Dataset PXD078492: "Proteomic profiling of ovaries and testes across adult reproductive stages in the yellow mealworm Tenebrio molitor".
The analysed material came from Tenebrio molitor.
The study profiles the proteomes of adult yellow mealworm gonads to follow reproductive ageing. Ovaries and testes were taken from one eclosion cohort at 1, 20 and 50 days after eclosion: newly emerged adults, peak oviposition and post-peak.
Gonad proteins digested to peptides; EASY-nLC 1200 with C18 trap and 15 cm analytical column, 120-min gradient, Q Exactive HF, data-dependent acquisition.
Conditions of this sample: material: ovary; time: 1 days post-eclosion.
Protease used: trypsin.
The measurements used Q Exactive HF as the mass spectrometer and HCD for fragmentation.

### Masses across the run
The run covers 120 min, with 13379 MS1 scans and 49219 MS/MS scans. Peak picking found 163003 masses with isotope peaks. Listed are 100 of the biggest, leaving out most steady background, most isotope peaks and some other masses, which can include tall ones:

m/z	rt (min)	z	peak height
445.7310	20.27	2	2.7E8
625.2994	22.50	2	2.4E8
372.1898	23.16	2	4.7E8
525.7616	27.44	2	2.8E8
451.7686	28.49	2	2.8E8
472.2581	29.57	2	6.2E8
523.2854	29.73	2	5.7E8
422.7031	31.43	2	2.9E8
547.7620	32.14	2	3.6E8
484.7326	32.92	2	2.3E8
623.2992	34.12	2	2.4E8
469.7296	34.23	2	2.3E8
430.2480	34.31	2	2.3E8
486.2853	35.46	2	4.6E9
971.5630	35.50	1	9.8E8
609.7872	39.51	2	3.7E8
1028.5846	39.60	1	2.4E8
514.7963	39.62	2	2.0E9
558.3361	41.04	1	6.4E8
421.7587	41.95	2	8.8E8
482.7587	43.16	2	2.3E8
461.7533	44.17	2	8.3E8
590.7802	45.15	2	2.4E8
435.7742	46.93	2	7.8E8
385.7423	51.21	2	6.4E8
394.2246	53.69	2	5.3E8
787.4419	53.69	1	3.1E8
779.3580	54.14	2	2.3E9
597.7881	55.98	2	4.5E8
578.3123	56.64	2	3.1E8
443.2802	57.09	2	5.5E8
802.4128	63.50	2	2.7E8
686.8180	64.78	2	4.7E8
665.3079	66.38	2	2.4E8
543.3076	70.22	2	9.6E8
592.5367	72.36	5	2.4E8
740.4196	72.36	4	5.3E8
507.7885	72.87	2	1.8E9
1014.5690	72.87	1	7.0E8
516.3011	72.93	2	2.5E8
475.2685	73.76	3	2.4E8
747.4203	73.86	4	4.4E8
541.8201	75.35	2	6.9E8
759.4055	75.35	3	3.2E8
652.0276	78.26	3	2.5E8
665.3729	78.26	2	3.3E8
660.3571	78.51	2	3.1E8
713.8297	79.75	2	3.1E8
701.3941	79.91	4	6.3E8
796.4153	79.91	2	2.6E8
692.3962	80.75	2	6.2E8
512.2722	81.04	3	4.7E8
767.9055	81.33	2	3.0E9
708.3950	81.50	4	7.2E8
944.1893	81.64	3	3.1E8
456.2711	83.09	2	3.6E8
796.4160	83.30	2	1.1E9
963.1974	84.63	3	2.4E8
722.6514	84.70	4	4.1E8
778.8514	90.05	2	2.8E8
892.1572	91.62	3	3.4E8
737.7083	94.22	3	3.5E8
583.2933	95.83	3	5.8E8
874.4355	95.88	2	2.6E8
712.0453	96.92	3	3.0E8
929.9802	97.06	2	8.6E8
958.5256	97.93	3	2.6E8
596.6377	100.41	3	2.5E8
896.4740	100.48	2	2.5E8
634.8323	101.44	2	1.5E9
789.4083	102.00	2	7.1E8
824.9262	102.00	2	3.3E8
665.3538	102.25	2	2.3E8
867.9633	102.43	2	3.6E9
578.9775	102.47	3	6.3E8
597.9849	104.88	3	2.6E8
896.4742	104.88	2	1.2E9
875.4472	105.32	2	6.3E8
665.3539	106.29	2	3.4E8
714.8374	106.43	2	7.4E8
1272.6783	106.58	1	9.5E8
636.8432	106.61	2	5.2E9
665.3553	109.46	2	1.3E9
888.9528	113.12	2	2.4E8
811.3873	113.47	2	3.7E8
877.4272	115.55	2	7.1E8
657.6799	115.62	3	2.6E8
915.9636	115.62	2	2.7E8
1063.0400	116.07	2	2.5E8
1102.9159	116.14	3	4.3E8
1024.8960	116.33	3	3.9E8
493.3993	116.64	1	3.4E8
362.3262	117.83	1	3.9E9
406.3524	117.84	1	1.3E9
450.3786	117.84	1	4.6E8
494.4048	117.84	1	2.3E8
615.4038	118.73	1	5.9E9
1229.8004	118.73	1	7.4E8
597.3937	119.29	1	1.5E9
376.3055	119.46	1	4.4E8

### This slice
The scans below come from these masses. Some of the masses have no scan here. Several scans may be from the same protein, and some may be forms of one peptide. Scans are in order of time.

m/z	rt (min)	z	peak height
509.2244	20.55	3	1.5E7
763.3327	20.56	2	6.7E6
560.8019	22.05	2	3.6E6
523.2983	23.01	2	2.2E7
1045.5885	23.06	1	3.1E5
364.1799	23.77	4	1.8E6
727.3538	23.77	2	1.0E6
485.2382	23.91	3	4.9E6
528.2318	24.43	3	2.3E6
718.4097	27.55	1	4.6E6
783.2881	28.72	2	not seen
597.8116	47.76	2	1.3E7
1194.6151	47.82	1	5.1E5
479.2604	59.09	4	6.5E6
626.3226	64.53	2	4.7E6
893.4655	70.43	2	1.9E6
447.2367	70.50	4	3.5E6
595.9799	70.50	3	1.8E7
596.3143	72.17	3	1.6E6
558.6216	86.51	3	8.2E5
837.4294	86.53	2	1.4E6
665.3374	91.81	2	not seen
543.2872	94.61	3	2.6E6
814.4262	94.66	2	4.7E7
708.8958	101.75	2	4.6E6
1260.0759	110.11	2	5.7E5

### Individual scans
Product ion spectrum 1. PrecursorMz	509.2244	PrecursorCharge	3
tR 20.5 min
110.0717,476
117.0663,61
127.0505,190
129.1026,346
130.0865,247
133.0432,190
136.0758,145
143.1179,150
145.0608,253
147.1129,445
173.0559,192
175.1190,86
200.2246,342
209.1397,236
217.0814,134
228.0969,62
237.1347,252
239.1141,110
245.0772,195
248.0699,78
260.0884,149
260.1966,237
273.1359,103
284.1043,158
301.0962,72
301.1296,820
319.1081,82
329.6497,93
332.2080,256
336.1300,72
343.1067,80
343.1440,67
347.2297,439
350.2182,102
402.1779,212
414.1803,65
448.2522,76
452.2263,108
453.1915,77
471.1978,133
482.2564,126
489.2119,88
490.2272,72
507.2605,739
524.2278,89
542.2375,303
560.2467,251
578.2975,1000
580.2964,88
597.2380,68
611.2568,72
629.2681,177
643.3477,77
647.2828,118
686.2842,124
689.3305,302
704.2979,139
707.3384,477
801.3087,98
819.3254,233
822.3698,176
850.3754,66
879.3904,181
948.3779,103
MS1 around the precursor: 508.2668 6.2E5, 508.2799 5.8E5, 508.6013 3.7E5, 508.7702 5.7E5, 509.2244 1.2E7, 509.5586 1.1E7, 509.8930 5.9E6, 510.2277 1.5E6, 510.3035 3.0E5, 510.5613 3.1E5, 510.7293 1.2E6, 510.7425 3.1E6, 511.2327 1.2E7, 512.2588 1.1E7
Marked peaks: 110.0717 [H immonium] | 117.0663 [int SG-CO] | 127.0505 [int SG-H2O] | 129.1026 [y1-H2O] | 130.0865 [y1-NH3] | 133.0432 [C(cam) immonium] | 136.0758 [Y immonium] | 145.0608 [int SG] | 147.1129 [y1] | 173.0559 [int GD] | 217.0814 [int DE-CO] | 239.1141 [int HT] | 245.0772 [int DE] | 248.0699 [int C[Carbamidomethyl]S] | 260.0884 [int SGD] | 260.1966 [y2] | 273.1359 [a2] | 301.0962 [int AC[Carbamidomethyl]S-H2O] | 301.1296 [b2] | 319.1081 [int AC[Carbamidomethyl]S] | 347.2297 [y3] | 402.1779 [b3] | 471.1978 [b4-H2O] | 489.2119 [b4] | 490.2272 [y4-NH3] | 507.2605 [y4] | 542.2375 [b5-H2O] | 560.2467 [b5] | 578.2975 [y5] | 629.2681 [b6-H2O] | 647.2828 [b6] | 686.2842 [b7-H2O] | 689.3305 [y6-H2O] | 704.2979 [b7] | 707.3384 [y6] | 801.3087 [b8-H2O] | 819.3254 [b8] | 822.3698 [y7] | 879.3904 [y8] | 948.3779 [b9]
Likeliest peptide: YHTSASGDEAC[Carbamidomethyl]SLK (confidence 99%)
From: Heat shock protein 83 (GEV33_006628, A0A8J6HLF6)

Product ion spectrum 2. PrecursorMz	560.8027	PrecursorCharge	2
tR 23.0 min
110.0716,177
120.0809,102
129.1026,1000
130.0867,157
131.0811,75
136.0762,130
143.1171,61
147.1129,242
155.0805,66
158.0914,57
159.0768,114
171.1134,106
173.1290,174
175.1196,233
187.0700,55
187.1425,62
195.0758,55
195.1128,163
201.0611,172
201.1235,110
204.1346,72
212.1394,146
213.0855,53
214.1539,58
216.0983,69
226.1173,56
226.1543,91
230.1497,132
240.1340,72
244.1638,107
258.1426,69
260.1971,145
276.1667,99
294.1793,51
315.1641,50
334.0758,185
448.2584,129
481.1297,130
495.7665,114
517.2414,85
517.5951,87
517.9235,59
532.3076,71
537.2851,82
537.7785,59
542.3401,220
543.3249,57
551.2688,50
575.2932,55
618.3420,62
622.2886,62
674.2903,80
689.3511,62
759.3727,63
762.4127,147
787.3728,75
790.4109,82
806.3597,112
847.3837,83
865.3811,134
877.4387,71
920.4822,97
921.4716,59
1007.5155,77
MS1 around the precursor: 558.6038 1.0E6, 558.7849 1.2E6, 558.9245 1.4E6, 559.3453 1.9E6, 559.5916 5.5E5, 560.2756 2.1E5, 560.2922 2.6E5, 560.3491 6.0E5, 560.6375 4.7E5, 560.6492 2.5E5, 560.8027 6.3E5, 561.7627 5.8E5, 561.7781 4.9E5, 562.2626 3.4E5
Marked peaks: 158.0914 [y1-NH3] | 173.1290 [a2] | 175.1196 [y1] | 201.1235 [b2] | 230.1497 [a3] | 240.1340 [b3-H2O] | 258.1426 [b3] | 762.4127 [y8] | 920.4822 [y10] | 1007.5155 [y11]
Likeliest peptide: LSGTGSTGATIR (confidence 90%)
From: phosphoglucomutase (alpha-D-glucose-1,6-bisphosphate-dependent) (GEV33_009572, A0A8J6LBG5)

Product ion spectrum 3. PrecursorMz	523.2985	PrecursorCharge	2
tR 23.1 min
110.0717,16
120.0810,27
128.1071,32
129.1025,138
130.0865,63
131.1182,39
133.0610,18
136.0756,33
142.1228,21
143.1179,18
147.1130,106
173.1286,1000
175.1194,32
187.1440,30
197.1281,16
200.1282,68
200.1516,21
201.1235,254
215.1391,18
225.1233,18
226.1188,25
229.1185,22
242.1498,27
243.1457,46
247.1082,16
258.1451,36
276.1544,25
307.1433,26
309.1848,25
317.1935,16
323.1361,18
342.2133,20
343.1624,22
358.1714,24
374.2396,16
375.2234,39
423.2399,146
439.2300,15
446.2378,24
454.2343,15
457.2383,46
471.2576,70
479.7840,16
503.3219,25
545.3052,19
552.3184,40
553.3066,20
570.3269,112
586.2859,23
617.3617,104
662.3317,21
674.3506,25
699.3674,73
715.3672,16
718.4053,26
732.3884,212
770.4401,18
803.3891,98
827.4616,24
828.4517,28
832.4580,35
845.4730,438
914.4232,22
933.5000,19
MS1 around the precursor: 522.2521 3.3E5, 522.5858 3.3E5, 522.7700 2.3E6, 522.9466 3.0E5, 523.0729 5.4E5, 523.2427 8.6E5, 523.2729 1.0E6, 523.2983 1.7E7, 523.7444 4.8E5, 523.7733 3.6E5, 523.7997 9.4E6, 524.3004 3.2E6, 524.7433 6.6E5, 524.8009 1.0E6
Marked peaks: 129.1025 [y1-H2O] | 130.0865 [y1-NH3] | 147.1130 [y1] | 173.1286 [a2] | 201.1235 [b2] | 229.1185 [int LD] | 243.1457 [int NK] | 258.1451 [y2-H2O] | 276.1544 [y2] | 309.1848 [y5(2+)] | 342.2133 [int NKV] | 343.1624 [int LDN] | 358.1714 [int DNK] | 375.2234 [y3] | 423.2399 [y7(2+)] | 457.2383 [int DNKV] | 471.2576 [int LDNK] | 479.7840 [y8(2+)] | 503.3219 [y4] | 617.3617 [y5] | 715.3672 [y6-NH3] | 732.3884 [y6] | 770.4401 [b7] | 827.4616 [y7-H2O] | 828.4517 [y7-NH3] | 845.4730 [y7]
Likeliest peptide: SILDNKVEK (confidence 99%)
From: Heat shock protein 83 (GEV33_006628, A0A8J6HLF6)

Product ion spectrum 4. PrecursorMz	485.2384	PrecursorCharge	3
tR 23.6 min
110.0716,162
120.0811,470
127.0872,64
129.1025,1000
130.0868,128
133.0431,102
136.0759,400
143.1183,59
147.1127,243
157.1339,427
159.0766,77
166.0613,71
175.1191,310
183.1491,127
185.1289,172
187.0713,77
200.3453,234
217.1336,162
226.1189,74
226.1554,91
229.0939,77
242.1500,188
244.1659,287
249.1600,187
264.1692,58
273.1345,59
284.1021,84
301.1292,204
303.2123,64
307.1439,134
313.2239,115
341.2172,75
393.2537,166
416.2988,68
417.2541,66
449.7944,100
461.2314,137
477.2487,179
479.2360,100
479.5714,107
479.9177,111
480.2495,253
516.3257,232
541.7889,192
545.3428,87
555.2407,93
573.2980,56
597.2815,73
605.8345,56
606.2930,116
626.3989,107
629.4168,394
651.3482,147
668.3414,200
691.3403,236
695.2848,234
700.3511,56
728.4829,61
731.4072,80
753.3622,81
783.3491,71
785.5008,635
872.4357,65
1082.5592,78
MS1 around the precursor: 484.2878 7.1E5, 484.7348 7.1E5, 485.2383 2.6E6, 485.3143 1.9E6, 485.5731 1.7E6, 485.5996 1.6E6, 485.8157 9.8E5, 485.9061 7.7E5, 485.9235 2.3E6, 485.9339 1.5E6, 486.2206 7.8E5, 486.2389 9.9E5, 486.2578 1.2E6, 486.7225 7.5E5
Marked peaks: 120.0811 [F immonium] | 129.1025 [y1-H2O] | 130.0868 [y1-NH3] | 133.0431 [C(cam) immonium] | 147.1127 [y1] | 307.1439 [y2] | 477.2487 [y4] | 479.2360 [precursor-H2O(3+)] | 479.5714 [precursor-H2O(3+) iso1] | 555.2407 [b5-H2O] | 606.2930 [y5] | 753.3622 [y6]
Likeliest peptide: EEDKAKFEGLC[Carbamidomethyl]K (confidence 90%)
From: Heat shock protein 83 (GEV33_006628, A0A8J6HLF6)

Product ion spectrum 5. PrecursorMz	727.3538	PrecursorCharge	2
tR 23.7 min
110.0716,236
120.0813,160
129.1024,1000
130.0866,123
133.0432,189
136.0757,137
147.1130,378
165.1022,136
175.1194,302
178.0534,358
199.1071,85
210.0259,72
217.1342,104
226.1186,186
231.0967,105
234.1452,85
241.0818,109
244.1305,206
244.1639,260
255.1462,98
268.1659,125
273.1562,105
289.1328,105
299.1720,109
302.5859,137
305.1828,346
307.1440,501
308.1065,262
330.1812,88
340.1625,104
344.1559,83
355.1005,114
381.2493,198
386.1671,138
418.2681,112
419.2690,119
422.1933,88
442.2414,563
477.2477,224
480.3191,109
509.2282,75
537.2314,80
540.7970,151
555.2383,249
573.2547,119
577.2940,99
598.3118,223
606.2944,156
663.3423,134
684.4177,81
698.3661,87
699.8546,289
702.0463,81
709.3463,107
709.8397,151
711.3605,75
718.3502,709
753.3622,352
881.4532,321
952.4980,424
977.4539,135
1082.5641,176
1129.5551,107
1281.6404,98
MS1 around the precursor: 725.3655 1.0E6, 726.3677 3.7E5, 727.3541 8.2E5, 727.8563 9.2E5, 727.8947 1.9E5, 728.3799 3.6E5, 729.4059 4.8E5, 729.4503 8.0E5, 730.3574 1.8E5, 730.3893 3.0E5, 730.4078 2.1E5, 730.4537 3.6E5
The same neutral mass as scan 4, at another charge and at about the same time. Shared peaks include scan 4's y1, y2, y4, y5 and y6.
Marked peaks: 120.0813 [F immonium] | 129.1024 [y1-H2O] | 130.0866 [y1-NH3] | 133.0432 [C(cam) immonium] | 147.1130 [y1] | 231.0967 [a2] | 241.0818 [b2-H2O] | 289.1328 [y2-H2O] | 307.1440 [y2] | 477.2477 [y4] | 509.2282 [b9-NH3(2+)] | 540.7970 [y9(2+)] | 555.2383 [b5-H2O] | 573.2547 [b5] | 598.3118 [y10(2+)] | 606.2944 [y5] | 718.3502 [precursor-H2O(2+)] | 753.3622 [y6] | 881.4532 [y7] | 952.4980 [y8] | 977.4539 [b8] | 1129.5551 [b10-H2O]
Likeliest peptide: EEDKAKFEGLC[Carbamidomethyl]K (confidence 99%)
From: Heat shock protein 83 (GEV33_006628, A0A8J6HLF6)

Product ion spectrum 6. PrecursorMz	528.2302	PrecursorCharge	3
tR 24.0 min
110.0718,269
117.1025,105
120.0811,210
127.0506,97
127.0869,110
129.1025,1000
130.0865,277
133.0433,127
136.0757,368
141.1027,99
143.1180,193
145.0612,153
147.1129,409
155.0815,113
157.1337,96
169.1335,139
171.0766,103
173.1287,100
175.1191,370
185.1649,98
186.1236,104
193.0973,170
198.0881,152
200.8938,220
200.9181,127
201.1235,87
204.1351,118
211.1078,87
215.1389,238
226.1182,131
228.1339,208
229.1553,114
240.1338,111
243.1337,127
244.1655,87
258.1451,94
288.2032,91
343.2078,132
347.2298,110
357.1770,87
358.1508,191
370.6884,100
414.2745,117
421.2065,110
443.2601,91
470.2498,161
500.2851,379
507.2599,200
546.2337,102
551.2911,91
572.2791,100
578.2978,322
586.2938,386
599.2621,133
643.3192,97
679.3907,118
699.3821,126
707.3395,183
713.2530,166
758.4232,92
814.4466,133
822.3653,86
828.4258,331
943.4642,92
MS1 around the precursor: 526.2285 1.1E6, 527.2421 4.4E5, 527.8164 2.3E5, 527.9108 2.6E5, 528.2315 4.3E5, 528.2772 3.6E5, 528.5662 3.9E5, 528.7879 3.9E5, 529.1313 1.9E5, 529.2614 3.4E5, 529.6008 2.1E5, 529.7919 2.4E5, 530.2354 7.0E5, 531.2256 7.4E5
Against scan 1, the neutral mass is about 57.02 Da heavier. Recurring here: that scan's y1, y3, y4, y5, y6 and y7. Shifted by that mass: that scan's b2 to 358.1508, b4 to 546.2337.
Marked peaks: 110.0718 [H immonium] | 129.1025 [y1-H2O] | 130.0865 [y1-NH3] | 133.0433 [C(cam) immonium] | 136.0757 [Y immonium] | 147.1129 [y1] | 193.0973 [a1] | 347.2298 [y3] | 358.1508 [b2] | 507.2599 [y4] | 546.2337 [b4] | 578.2978 [y5] | 599.2621 [b5-H2O] | 707.3395 [y6] | 822.3653 [y7]
Likeliest peptide: [Carbamidomethyl]-YHTSASGDEAC[Carbamidomethyl]SLK (confidence 60%); YH[Carbamidomethyl]TSASGDEAC[Carbamidomethyl]SLK (confidence 10%)
Localization is not certain.
From: Heat shock protein 83 (GEV33_006628, A0A8J6HLF6), if the peptide is right

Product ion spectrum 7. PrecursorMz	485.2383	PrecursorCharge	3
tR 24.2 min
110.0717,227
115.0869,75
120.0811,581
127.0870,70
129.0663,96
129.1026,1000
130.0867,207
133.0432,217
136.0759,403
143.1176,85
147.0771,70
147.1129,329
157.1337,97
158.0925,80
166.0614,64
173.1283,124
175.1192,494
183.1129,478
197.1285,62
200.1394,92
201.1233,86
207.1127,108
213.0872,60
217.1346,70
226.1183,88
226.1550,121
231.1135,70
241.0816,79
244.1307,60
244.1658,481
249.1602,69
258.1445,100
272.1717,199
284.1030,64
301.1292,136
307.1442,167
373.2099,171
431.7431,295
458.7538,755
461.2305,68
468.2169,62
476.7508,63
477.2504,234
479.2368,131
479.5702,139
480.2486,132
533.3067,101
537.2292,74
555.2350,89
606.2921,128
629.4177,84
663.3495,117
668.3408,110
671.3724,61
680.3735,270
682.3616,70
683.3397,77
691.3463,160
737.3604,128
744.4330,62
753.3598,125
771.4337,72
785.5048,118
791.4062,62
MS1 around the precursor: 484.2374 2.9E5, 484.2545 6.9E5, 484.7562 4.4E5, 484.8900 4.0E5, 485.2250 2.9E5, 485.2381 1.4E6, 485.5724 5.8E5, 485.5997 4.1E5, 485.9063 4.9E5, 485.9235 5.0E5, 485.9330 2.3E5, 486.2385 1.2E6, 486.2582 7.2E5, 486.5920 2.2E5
The same neutral mass as scan 5, in a different charge state. The peaks in common include scan 5's y1, y2, y4, y5 and y6.
Marked peaks: 120.0811 [F immonium] | 129.1026 [y1-H2O] | 130.0867 [y1-NH3] | 133.0432 [C(cam) immonium] | 147.1129 [y1] | 241.0816 [b2-H2O] | 307.1442 [y2] | 476.7508 [y8(2+)] | 477.2504 [y4] | 479.2368 [precursor-H2O(3+)] | 479.5702 [precursor-H2O(3+) iso1] | 606.2921 [y5] | 683.3397 [b6-H2O] | 753.3598 [y6]
Likeliest peptide: EEDKAKFEGLC[Carbamidomethyl]K (confidence 99%)
From: Heat shock protein 83 (GEV33_006628, A0A8J6HLF6)

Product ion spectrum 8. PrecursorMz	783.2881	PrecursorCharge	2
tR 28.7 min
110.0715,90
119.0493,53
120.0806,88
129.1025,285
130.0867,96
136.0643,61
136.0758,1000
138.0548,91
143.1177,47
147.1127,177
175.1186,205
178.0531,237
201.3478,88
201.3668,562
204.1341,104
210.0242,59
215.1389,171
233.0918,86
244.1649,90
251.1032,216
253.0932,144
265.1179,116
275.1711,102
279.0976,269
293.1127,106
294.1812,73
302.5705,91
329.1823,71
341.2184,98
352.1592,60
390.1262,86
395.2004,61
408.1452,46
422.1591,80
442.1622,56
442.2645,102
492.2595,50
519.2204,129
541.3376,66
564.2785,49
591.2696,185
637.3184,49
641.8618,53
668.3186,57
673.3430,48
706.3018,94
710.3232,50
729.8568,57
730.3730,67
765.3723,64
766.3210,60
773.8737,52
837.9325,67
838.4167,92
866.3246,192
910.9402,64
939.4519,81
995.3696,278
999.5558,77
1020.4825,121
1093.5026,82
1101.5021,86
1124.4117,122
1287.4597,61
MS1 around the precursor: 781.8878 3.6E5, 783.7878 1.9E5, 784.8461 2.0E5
Marked peaks: 129.1025 [y1-H2O] | 130.0867 [y1-NH3] | 136.0758 [Y immonium] | 147.1127 [y1] | 204.1341 [y2] | 251.1032 [a2] | 275.1711 [y3] | 279.0976 [b2] | 442.1622 [b3] | 591.2696 [y6] | 706.3018 [y7] | 866.3246 [y8] | 995.3696 [y9] | 1124.4117 [y10] | 1287.4597 [y11]
Likeliest peptide: YDYEEC[Carbamidomethyl]DSNDAGK (confidence 99%)
From: phosphoglucomutase (alpha-D-glucose-1,6-bisphosphate-dependent) (GEV33_009572, A0A8J6LBG5)

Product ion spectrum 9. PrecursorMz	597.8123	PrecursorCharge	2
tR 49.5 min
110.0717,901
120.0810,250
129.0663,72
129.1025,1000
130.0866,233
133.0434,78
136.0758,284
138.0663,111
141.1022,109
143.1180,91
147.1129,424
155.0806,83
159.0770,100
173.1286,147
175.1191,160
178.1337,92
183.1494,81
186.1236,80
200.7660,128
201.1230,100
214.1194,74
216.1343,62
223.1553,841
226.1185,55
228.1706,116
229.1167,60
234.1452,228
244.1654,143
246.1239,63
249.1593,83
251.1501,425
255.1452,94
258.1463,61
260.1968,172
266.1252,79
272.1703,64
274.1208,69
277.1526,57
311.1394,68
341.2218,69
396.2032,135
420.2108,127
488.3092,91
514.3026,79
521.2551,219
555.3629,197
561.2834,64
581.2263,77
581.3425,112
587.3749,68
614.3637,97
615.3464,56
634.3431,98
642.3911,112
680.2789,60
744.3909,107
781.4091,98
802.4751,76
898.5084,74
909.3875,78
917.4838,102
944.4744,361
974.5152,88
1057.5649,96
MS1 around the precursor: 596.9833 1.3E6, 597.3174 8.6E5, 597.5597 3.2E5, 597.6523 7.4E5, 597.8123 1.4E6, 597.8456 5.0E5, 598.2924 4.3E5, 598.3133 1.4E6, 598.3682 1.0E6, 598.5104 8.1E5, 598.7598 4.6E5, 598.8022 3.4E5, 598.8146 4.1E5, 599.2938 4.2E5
Marked peaks: 110.0717 [H immonium] | 120.0810 [F immonium] | 129.1025 [y1-H2O] | 130.0866 [y1-NH3] | 136.0758 [Y immonium] | 147.1129 [y1] | 159.0770 [int TG] | 216.1343 [y2-H2O] | 223.1553 [a2] | 234.1452 [y2] | 249.1593 [int IY-CO] | 251.1501 [b2] | 277.1526 [int IY] | 311.1394 [int YF] | 396.2032 [b3-H2O] | 420.2108 [y4] | 521.2551 [y5] | 561.2834 [b4] | 634.3431 [y6] | 781.4091 [y7] | 944.4744 [y8] | 1057.5649 [y9]
Likeliest peptide: HIYFITGESK (confidence 99%)
From: Heat shock protein 83 (GEV33_006628, A0A8J6HLF6)

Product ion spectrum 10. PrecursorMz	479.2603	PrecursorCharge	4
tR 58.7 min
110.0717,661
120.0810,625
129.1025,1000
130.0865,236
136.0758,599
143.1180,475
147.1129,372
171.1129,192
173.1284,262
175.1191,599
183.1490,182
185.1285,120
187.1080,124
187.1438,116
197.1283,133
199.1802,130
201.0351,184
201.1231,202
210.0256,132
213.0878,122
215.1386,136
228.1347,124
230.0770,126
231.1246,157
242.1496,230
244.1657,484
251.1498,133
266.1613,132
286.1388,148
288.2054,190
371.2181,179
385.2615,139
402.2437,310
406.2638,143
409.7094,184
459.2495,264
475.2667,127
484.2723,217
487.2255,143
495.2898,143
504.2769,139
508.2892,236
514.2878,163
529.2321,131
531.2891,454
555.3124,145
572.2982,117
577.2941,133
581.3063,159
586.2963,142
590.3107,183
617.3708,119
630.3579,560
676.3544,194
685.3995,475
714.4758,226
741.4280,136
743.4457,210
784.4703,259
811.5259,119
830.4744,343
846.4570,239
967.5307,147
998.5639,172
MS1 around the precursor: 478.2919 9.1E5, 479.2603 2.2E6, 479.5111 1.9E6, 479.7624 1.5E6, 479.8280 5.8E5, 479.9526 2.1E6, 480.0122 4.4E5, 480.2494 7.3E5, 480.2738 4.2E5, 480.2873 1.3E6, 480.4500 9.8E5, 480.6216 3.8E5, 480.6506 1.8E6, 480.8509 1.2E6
Marked peaks: 110.0717 [H immonium] | 175.1191 [y1] | 266.1613 [b2] | 288.2054 [y2] | 402.2437 [y3] | 475.2667 [y8-H2O(2+)] | 484.2723 [y8(2+)] | 508.2892 [b4] | 531.2891 [y4] | 577.2941 [b10-H2O(2+)] | 581.3063 [y10-H2O(2+)] | 586.2963 [b10(2+)] | 590.3107 [y10(2+)] | 630.3579 [y5] | 743.4457 [y6] | 830.4744 [y7] | 967.5307 [y8]
Likeliest peptide: KHLEINPDHSIVENLR (confidence 99%)
From: Heat shock protein 83 (GEV33_006628, A0A8J6HLF6)

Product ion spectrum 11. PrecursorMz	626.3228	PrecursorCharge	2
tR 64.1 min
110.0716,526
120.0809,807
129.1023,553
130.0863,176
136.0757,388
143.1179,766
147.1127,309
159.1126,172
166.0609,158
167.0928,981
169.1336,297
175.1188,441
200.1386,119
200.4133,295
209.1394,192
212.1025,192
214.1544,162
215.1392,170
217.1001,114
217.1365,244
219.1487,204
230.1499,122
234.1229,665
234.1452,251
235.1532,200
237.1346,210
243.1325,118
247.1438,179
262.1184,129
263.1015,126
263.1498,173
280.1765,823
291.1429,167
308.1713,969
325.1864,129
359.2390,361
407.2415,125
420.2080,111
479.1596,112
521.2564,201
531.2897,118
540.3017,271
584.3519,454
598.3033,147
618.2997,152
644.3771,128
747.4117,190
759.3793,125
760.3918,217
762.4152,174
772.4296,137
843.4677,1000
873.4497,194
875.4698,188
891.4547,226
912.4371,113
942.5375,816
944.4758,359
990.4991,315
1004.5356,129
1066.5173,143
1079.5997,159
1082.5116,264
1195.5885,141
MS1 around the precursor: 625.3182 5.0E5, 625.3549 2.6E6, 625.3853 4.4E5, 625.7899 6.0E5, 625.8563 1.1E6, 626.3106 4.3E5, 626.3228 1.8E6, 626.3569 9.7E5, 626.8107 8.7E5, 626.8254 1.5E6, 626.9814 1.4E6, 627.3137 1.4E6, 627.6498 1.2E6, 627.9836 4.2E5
Compared with scan 9, this peptide measures about 57.02 Da heavier. Shared peaks include that scan's y1, y2, y4, y5 and y8. Shifted by that mass: scan 9's b2 to 308.1713, b4 to 618.2997.
Marked peaks: 110.0716 [H immonium] | 120.0809 [F immonium] | 129.1023 [y1-H2O] | 130.0863 [y1-NH3] | 136.0757 [Y immonium] | 147.1127 [y1] | 167.0928 [a1] | 234.1452 [y2] | 280.1765 [a2] | 308.1713 [b2] | 420.2080 [y4] | 521.2564 [y5] | 618.2997 [b4] | 944.4758 [y8]
Likeliest peptide: H[Carbamidomethyl]IYFITGESK (confidence 55%); [Carbamidomethyl]-HIYFITGESK (confidence 10%)
Localization is not certain.
From: Heat shock protein 83 (GEV33_006628, A0A8J6HLF6), if the peptide is right

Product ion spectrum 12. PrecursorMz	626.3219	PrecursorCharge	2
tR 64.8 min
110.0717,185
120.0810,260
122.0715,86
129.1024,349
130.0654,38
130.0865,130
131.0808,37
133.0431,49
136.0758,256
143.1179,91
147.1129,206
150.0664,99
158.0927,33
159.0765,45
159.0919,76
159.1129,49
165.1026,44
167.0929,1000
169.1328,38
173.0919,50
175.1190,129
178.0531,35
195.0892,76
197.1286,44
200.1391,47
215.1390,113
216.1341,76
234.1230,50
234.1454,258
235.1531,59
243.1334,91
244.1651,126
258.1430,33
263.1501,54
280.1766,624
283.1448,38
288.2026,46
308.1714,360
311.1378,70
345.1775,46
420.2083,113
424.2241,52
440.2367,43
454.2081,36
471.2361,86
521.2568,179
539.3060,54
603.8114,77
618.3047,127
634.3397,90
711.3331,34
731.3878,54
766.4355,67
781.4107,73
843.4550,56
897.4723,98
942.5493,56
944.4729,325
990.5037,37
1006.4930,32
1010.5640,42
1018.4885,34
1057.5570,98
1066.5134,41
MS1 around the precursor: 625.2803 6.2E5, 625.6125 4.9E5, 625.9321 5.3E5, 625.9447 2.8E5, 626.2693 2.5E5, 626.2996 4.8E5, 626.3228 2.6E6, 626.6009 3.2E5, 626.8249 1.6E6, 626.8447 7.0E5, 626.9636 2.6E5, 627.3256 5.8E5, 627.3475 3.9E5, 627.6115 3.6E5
Against scan 9, the neutral mass is about 57.02 Da heavier. Recurring here: scan 9's y1, y2, y4, y5, y6, y7, y8 and y9. Shifted by that mass: scan 9's b2 to 308.1714, b4 to 618.3047.
Marked peaks: 110.0717 [H immonium] | 120.0810 [F immonium] | 129.1024 [y1-H2O] | 130.0865 [y1-NH3] | 131.0808 [int TG-CO] | 136.0758 [Y immonium] | 147.1129 [y1] | 159.0765 [int TG] | 167.0929 [a1] | 195.0892 [b1] | 197.1286 [int IT-H2O] | 215.1390 [int IT] | 216.1341 [y2-H2O] | 234.1454 [y2] | 280.1766 [a2] | 283.1448 [int YF-CO] | 308.1714 [b2] | 311.1378 [int YF] | 345.1775 [y3-H2O] | 420.2083 [y4] | 424.2241 [int IYF] | 471.2361 [b3] | 521.2568 [y5] | 618.3047 [b4] | 634.3397 [y6] | 731.3878 [b5] | 781.4107 [y7] | 944.4729 [y8] | 1057.5570 [y9]
Likeliest peptide: [Carbamidomethyl]-HIYFITGESK (confidence 65%); H[Carbamidomethyl]IYFITGESK (confidence 25%)
Localization is not certain.
From: Heat shock protein 83 (GEV33_006628, A0A8J6HLF6)

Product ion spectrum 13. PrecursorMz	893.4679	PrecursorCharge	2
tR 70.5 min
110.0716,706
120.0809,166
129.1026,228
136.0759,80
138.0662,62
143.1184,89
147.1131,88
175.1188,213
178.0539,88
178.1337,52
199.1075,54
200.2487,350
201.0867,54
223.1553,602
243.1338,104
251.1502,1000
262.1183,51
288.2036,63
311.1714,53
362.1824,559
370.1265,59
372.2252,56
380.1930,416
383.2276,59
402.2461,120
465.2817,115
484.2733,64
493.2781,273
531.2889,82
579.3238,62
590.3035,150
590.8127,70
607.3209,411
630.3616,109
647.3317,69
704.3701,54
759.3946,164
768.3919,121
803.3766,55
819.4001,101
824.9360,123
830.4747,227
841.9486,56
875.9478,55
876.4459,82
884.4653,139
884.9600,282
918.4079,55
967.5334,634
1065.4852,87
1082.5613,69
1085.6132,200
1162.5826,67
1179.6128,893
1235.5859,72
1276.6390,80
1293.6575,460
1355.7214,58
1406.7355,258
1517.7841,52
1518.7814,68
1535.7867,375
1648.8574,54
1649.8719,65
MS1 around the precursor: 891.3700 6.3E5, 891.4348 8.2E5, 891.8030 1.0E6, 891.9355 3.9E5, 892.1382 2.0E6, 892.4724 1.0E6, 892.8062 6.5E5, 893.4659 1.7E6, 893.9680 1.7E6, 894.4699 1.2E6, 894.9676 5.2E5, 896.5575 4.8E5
Compared with scan 10, the neutral mass is about 128.09 Da lighter. Recurring here: scan 10's y1, y2, y3, y4, y5, y7, y8 and y8(2+). Moved by the same mass: that scan's b4 to 380.1930 (b3 here).
Marked peaks: 110.0716 [H immonium] | 175.1188 [y1] | 223.1553 [a2] | 243.1338 [int LE] | 251.1502 [b2] | 288.2036 [y2] | 362.1824 [b3-H2O] | 380.1930 [b3] | 402.2461 [y3] | 465.2817 [a4] | 484.2733 [y8(2+)] | 493.2781 [b4] | 531.2889 [y4] | 579.3238 [a5] | 607.3209 [b5] | 630.3616 [y5] | 647.3317 [y11(2+)] | 704.3701 [b6] | 759.3946 [y13-H2O(2+)] | 768.3919 [y13(2+)] | 819.4001 [b7] | 824.9360 [y14(2+)] | 830.4747 [y7] | 884.4653 [precursor-H2O(2+)] | 884.9600 [precursor-NH3(2+)] | 967.5334 [y8] | 1082.5613 [y9] | 1162.5826 [y10-NH3] | 1179.6128 [y10] | 1276.6390 [y11-NH3] | 1293.6575 [y11] | 1406.7355 [y12] | 1517.7841 [y13-H2O] | 1518.7814 [y13-H2O iso1] | 1535.7867 [y13] | 1648.8574 [y14] | 1649.8719 [y14 iso1]
Likeliest peptide: HLEINPDHSIVENLR (confidence 99%)
From: Heat shock protein 83 (GEV33_006628, A0A8J6HLF6)

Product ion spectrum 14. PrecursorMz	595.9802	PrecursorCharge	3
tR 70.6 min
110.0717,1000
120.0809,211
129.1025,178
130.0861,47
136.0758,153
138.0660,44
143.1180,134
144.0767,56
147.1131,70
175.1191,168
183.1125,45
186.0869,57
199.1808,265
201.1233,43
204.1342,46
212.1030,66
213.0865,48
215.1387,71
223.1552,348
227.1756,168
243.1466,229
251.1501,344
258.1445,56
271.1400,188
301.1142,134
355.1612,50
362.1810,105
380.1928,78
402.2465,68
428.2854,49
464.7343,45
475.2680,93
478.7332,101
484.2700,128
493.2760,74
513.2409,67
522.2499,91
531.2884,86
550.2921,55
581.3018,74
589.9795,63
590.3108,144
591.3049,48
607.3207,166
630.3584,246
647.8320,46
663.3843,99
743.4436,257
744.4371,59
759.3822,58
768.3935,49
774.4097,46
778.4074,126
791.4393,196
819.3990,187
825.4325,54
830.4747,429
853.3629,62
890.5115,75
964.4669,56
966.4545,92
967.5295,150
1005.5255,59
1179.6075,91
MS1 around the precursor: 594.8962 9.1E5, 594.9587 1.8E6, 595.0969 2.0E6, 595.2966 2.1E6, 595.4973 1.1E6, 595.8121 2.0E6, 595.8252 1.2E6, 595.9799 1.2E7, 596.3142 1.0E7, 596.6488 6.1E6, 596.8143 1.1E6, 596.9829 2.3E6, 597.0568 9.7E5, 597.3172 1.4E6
Same neutral mass as scan 13, in a different charge state and at about the same time. Recurring here: scan 13's y3, y4, y5, y7, y8, y8(2+), y10 and y13(2+).
Marked peaks: 110.0717 [H immonium] | 175.1191 [y1] | 183.1125 [int SI-H2O] | 201.1233 [int SI] | 212.1030 [int NP] | 213.0865 [int PD] | 223.1552 [a2] | 251.1501 [b2] | 362.1810 [b3-H2O] | 380.1928 [b3] | 402.2465 [y3] | 475.2680 [b4-H2O] | 478.7332 [b8(2+)] | 484.2700 [y8(2+)] | 493.2760 [b4] | 513.2409 [b9-H2O(2+)] | 522.2499 [b9(2+)] | 531.2884 [y4] | 550.2921 [y14(3+)] | 581.3018 [y10-H2O(2+)] | 589.9795 [precursor-H2O(3+)] | 590.3108 [y10(2+)] | 607.3207 [b5] | 630.3584 [y5] | 743.4436 [y6] | 759.3822 [y13-H2O(2+)] | 768.3935 [y13(2+)] | 819.3990 [b7] | 830.4747 [y7] | 967.5295 [y8] | 1179.6075 [y10]
Likeliest peptide: HLEINPDHSIVENLR (confidence 99%)
From: Heat shock protein 83 (GEV33_006628, A0A8J6HLF6)

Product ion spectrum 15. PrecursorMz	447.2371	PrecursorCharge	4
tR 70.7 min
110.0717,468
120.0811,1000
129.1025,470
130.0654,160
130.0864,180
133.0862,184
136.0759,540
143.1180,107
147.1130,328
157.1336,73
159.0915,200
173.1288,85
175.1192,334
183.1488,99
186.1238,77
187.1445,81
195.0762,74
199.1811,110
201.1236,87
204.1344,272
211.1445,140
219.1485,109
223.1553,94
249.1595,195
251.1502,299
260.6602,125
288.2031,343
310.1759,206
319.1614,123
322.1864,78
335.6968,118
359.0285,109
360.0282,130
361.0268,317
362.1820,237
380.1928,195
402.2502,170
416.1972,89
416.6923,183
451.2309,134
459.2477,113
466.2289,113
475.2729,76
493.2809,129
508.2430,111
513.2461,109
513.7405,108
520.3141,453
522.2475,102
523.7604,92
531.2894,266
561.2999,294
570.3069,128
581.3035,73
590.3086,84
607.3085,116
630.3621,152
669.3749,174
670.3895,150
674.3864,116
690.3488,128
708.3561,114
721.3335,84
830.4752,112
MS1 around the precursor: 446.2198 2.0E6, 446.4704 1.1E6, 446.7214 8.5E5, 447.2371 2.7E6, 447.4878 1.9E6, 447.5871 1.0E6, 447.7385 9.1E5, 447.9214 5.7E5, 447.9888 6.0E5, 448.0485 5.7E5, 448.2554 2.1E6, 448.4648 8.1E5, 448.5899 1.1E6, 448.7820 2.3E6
Same neutral mass as scan 14, at another charge and at about the same time. The peaks in common include scan 14's b4, b9(2+), y1, y3, y4, y5, y7 and y10(2+).
Marked peaks: 110.0717 [H immonium] | 175.1192 [y1] | 223.1553 [a2] | 251.1502 [b2] | 288.2031 [y2] | 362.1820 [b3-H2O] | 380.1928 [b3] | 402.2502 [y3] | 475.2729 [b4-H2O] | 493.2809 [b4] | 513.2461 [b9-H2O(2+)] | 513.7405 [b9-NH3(2+)] | 522.2475 [b9(2+)] | 531.2894 [y4] | 581.3035 [y10-H2O(2+)] | 590.3086 [y10(2+)] | 630.3621 [y5] | 830.4752 [y7]
Likeliest peptide: HLEINPDHSIVENLR (confidence 99%)
From: Heat shock protein 83 (GEV33_006628, A0A8J6HLF6)

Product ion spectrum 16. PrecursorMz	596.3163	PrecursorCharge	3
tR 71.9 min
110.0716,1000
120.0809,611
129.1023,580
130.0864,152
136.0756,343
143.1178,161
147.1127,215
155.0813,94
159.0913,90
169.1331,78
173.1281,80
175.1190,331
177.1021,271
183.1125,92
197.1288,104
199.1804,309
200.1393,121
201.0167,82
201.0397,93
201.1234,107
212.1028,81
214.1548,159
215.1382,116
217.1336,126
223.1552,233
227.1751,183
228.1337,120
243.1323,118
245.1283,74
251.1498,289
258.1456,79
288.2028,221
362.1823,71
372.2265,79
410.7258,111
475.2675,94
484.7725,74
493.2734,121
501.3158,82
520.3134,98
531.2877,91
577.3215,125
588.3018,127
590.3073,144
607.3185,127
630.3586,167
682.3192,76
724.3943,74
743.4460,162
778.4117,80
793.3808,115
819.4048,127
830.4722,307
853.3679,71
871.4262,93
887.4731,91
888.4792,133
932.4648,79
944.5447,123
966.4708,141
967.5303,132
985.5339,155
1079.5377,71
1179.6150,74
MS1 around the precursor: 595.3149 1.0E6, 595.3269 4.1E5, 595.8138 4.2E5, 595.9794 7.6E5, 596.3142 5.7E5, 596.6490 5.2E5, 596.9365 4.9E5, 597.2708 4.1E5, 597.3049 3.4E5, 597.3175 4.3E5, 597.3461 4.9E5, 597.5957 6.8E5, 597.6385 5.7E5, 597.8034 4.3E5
Marked peaks: 110.0716 [H immonium] | 175.1190 [y1] | 223.1552 [a2] | 251.1498 [b2] | 288.2028 [y2] | 362.1823 [b3-H2O] | 372.2265 [y6(2+)] | 475.2675 [b4-H2O] | 493.2734 [b4] | 531.2877 [y4] | 590.3073 [y10(2+)] | 607.3185 [b5] | 630.3586 [y5] | 743.4460 [y6] | 819.4048 [b7] | 830.4722 [y7] | 967.5303 [y8] | 1179.6150 [y10]
Likeliest peptide: HLEINPDHSIVENLR with an M+1 precursor (confidence 99%)
From: Heat shock protein 83 (GEV33_006628, A0A8J6HLF6)

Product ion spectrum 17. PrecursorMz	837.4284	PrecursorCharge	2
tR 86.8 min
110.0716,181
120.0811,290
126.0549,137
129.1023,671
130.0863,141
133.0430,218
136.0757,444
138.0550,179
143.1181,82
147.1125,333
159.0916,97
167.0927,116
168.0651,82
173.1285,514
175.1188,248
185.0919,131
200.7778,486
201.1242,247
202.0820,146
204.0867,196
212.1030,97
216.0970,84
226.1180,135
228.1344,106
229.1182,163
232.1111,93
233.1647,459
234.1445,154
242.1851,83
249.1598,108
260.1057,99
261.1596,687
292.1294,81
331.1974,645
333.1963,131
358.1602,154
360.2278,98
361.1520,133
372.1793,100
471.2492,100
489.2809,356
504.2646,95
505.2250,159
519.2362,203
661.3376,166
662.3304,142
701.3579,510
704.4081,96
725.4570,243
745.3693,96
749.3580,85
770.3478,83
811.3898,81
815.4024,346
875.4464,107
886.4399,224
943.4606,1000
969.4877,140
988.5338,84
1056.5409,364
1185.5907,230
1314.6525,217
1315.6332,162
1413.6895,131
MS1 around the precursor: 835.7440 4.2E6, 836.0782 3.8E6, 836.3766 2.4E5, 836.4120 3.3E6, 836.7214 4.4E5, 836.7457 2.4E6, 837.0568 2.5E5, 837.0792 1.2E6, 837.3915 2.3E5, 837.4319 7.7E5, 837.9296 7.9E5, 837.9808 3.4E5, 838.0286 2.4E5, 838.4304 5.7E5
Marked peaks: 120.0811 [F immonium] | 175.1188 [y1] | 233.1647 [a2] | 261.1596 [b2] | 358.1602 [int VEE] | 360.2278 [b3] | 372.1793 [int EEL] | 471.2492 [int VEEL] | 489.2809 [y4] | 701.3579 [y6] | 815.4024 [y7] | 886.4399 [y8] | 943.4606 [y9] | 1056.5409 [y10] | 1185.5907 [b11] | 1413.6895 [y13]
Likeliest peptide: IFVEELGANPDTNVR (confidence 99%)
From: phosphoglucomutase (alpha-D-glucose-1,6-bisphosphate-dependent) (GEV33_009572, A0A8J6LBG5)

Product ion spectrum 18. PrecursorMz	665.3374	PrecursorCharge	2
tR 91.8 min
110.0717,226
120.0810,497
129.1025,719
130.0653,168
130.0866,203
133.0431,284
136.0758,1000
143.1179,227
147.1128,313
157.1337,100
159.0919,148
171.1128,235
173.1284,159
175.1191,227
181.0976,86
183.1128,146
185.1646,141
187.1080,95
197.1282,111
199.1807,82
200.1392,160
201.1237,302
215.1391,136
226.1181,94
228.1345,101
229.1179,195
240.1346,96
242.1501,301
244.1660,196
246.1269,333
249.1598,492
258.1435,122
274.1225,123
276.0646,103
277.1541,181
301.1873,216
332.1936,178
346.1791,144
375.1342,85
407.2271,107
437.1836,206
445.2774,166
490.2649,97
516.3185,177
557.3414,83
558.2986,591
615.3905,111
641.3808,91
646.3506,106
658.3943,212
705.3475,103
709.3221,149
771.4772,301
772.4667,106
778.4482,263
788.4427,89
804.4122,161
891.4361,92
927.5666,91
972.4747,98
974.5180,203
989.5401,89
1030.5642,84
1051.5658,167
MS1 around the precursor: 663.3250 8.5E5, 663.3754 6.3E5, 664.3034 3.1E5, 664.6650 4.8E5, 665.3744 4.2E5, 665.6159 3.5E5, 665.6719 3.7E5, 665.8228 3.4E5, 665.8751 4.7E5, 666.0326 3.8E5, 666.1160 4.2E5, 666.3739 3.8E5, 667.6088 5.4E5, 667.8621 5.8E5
Marked peaks: none made
Likeliest peptide: not identified
Some peaks fit a peptide that may have been co-isolated: LYC[Carbamidomethyl]IYVAIGQK, 2+, precursor 664.36. Ions: 147.1128 [y1] | 277.1541 [b2] | 332.1936 [y3] | 437.1836 [b3] | 445.2774 [y4] | 778.4482 [y7] | 1051.5658 [y9]

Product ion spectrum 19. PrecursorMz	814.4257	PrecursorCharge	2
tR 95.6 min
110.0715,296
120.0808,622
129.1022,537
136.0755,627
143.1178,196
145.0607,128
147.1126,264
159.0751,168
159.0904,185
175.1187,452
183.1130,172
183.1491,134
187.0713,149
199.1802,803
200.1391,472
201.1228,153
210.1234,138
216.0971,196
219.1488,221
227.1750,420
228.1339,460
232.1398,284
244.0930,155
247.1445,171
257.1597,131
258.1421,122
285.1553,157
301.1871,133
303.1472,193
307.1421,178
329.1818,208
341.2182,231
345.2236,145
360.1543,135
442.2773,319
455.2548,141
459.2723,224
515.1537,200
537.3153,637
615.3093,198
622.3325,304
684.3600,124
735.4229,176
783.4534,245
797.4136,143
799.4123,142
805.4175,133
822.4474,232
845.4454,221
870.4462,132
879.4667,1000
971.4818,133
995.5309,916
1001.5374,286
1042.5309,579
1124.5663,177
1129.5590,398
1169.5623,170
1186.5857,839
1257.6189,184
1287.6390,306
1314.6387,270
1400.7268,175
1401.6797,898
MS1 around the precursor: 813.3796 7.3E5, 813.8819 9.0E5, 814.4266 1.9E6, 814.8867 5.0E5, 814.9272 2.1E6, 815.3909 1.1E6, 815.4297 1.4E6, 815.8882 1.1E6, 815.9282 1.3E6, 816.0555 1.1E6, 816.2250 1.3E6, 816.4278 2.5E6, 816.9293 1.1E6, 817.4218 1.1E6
Marked peaks: 120.0808 [F immonium] | 136.0755 [Y immonium] | 175.1187 [y1] | 200.1391 [a2] | 210.1234 [b2-H2O] | 228.1339 [b2] | 341.2182 [b3] | 360.1543 [int PDF] | 537.3153 [y5] | 615.3093 [b5-H2O] | 783.4534 [y7] | 805.4175 [precursor-H2O(2+)] | 995.5309 [y9] | 1124.5663 [y10] | 1287.6390 [y11] | 1400.7268 [y12]
Likeliest peptide: QVIYEPDFVPPPAR (confidence 99%)
From: RING-type E3 ubiquitin transferase (GEV33_009226, A0A8J6HFR7)

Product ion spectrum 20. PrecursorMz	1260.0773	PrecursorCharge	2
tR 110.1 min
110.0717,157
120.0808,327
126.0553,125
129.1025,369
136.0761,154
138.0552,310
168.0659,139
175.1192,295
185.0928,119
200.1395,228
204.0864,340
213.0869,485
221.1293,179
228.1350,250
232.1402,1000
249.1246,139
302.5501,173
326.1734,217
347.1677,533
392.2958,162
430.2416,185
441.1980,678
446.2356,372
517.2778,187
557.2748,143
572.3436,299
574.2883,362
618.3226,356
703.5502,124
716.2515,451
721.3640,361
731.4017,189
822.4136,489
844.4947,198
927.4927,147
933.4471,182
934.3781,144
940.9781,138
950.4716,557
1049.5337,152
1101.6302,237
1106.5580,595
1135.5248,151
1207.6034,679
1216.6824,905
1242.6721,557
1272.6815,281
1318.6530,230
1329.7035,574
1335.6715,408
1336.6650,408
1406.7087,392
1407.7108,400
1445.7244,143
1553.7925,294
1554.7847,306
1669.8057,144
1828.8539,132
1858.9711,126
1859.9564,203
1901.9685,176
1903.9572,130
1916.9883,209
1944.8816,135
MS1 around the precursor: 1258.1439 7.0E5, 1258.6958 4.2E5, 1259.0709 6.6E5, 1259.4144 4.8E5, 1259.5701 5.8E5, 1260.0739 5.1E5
Marked peaks: 120.0808 [F immonium] | 175.1192 [y1] | 185.0928 [int PD-CO] | 200.1395 [int VQ-CO] | 213.0869 [int PD] | 221.1293 [a2] | 228.1350 [int VQ] | 232.1402 [y2] | 249.1246 [b2] | 326.1734 [int PDL] | 347.1677 [y3] | 441.1980 [int PDLD] | 446.2356 [y4] | 557.2748 [y5-NH3] | 574.2883 [b5] | 721.3640 [y6] | 822.4136 [y7] | 933.4471 [y8-NH3] | 950.4716 [y8] | 1049.5337 [y9] | 1106.5580 [y10] | 1207.6034 [y11] | 1318.6530 [y12-NH3] | 1335.6715 [y12] | 1336.6650 [y12 iso1] | 1406.7087 [y13] | 1407.7108 [y13 iso1] | 1553.7925 [y14] | 1554.7847 [y14 iso1] | 1828.8539 [y16]
Likeliest peptide: FTPDLDC[Carbamidomethyl]DFAQTGVQTFQVDGR with an M+2 precursor (confidence 99%)
From: phosphoglucomutase (alpha-D-glucose-1,6-bisphosphate-dependent) (GEV33_009572, A0A8J6LBG5)

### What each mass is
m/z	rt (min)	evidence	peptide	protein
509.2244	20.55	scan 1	YHTSASGDEAC[Carbamidomethyl]SLK	Heat shock protein 83 (A0A8J6HLF6)
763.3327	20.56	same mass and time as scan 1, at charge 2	YHTSASGDEAC[Carbamidomethyl]SLK	Heat shock protein 83 (A0A8J6HLF6)
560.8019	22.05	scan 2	LSGTGSTGATIR	phosphoglucomutase (alpha-D-glucose-1,6-bisphosphate-dependent) (A0A8J6LBG5)
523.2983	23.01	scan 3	SILDNKVEK	Heat shock protein 83 (A0A8J6HLF6)
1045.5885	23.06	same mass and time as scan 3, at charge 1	SILDNKVEK	Heat shock protein 83 (A0A8J6HLF6)
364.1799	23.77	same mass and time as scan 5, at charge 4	EEDKAKFEGLC[Carbamidomethyl]K	Heat shock protein 83 (A0A8J6HLF6)
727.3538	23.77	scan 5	EEDKAKFEGLC[Carbamidomethyl]K	Heat shock protein 83 (A0A8J6HLF6)
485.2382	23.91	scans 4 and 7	EEDKAKFEGLC[Carbamidomethyl]K	Heat shock protein 83 (A0A8J6HLF6)
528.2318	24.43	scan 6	[Carbamidomethyl]-YHTSASGDEAC[Carbamidomethyl]SLK (uncertain)	Heat shock protein 83 (A0A8J6HLF6), if the peptide is right
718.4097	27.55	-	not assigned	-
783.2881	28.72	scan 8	YDYEEC[Carbamidomethyl]DSNDAGK	phosphoglucomutase (alpha-D-glucose-1,6-bisphosphate-dependent) (A0A8J6LBG5)
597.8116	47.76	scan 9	HIYFITGESK	Heat shock protein 83 (A0A8J6HLF6)
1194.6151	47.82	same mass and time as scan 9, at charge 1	HIYFITGESK	Heat shock protein 83 (A0A8J6HLF6)
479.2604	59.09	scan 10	KHLEINPDHSIVENLR	Heat shock protein 83 (A0A8J6HLF6)
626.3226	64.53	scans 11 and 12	[Carbamidomethyl]-HIYFITGESK (site uncertain)	Heat shock protein 83 (A0A8J6HLF6)
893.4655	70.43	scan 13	HLEINPDHSIVENLR	Heat shock protein 83 (A0A8J6HLF6)
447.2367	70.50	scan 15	HLEINPDHSIVENLR	Heat shock protein 83 (A0A8J6HLF6)
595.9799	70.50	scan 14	HLEINPDHSIVENLR	Heat shock protein 83 (A0A8J6HLF6)
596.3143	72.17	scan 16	HLEINPDHSIVENLR with an M+1 precursor	Heat shock protein 83 (A0A8J6HLF6)
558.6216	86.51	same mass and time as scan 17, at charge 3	IFVEELGANPDTNVR	phosphoglucomutase (alpha-D-glucose-1,6-bisphosphate-dependent) (A0A8J6LBG5)
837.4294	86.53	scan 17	IFVEELGANPDTNVR	phosphoglucomutase (alpha-D-glucose-1,6-bisphosphate-dependent) (A0A8J6LBG5)
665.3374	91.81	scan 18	not assigned	-
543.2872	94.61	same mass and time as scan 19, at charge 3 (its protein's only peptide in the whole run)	QVIYEPDFVPPPAR	RING-type E3 ubiquitin transferase (A0A8J6HFR7) (rests on one peptide)
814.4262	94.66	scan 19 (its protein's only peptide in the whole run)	QVIYEPDFVPPPAR	RING-type E3 ubiquitin transferase (A0A8J6HFR7) (rests on one peptide)
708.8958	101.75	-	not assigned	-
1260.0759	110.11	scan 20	FTPDLDC[Carbamidomethyl]DFAQTGVQTFQVDGR with an M+2 precursor	phosphoglucomutase (alpha-D-glucose-1,6-bisphosphate-dependent) (A0A8J6LBG5)

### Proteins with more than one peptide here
- Scans 1, 3, 4, 5, 7, 9, 10, 12, 13, 14, 15 and 16: 6 peptides of Heat shock protein 83 (GEV33_006628, A0A8J6HLF6). These scans cover residues 454-467, 479-488, 551-562, 566-574 and 621-636 of its 1120 residues. Scans 6 and 11 may belong here too.
- Scans 2, 8, 17 and 20: 4 peptides of phosphoglucomutase (alpha-D-glucose-1,6-bisphosphate-dependent) (GEV33_009572, A0A8J6LBG5). These scans cover residues 640-661, 718-732, 912-924 and 988-999 of its 1044 residues.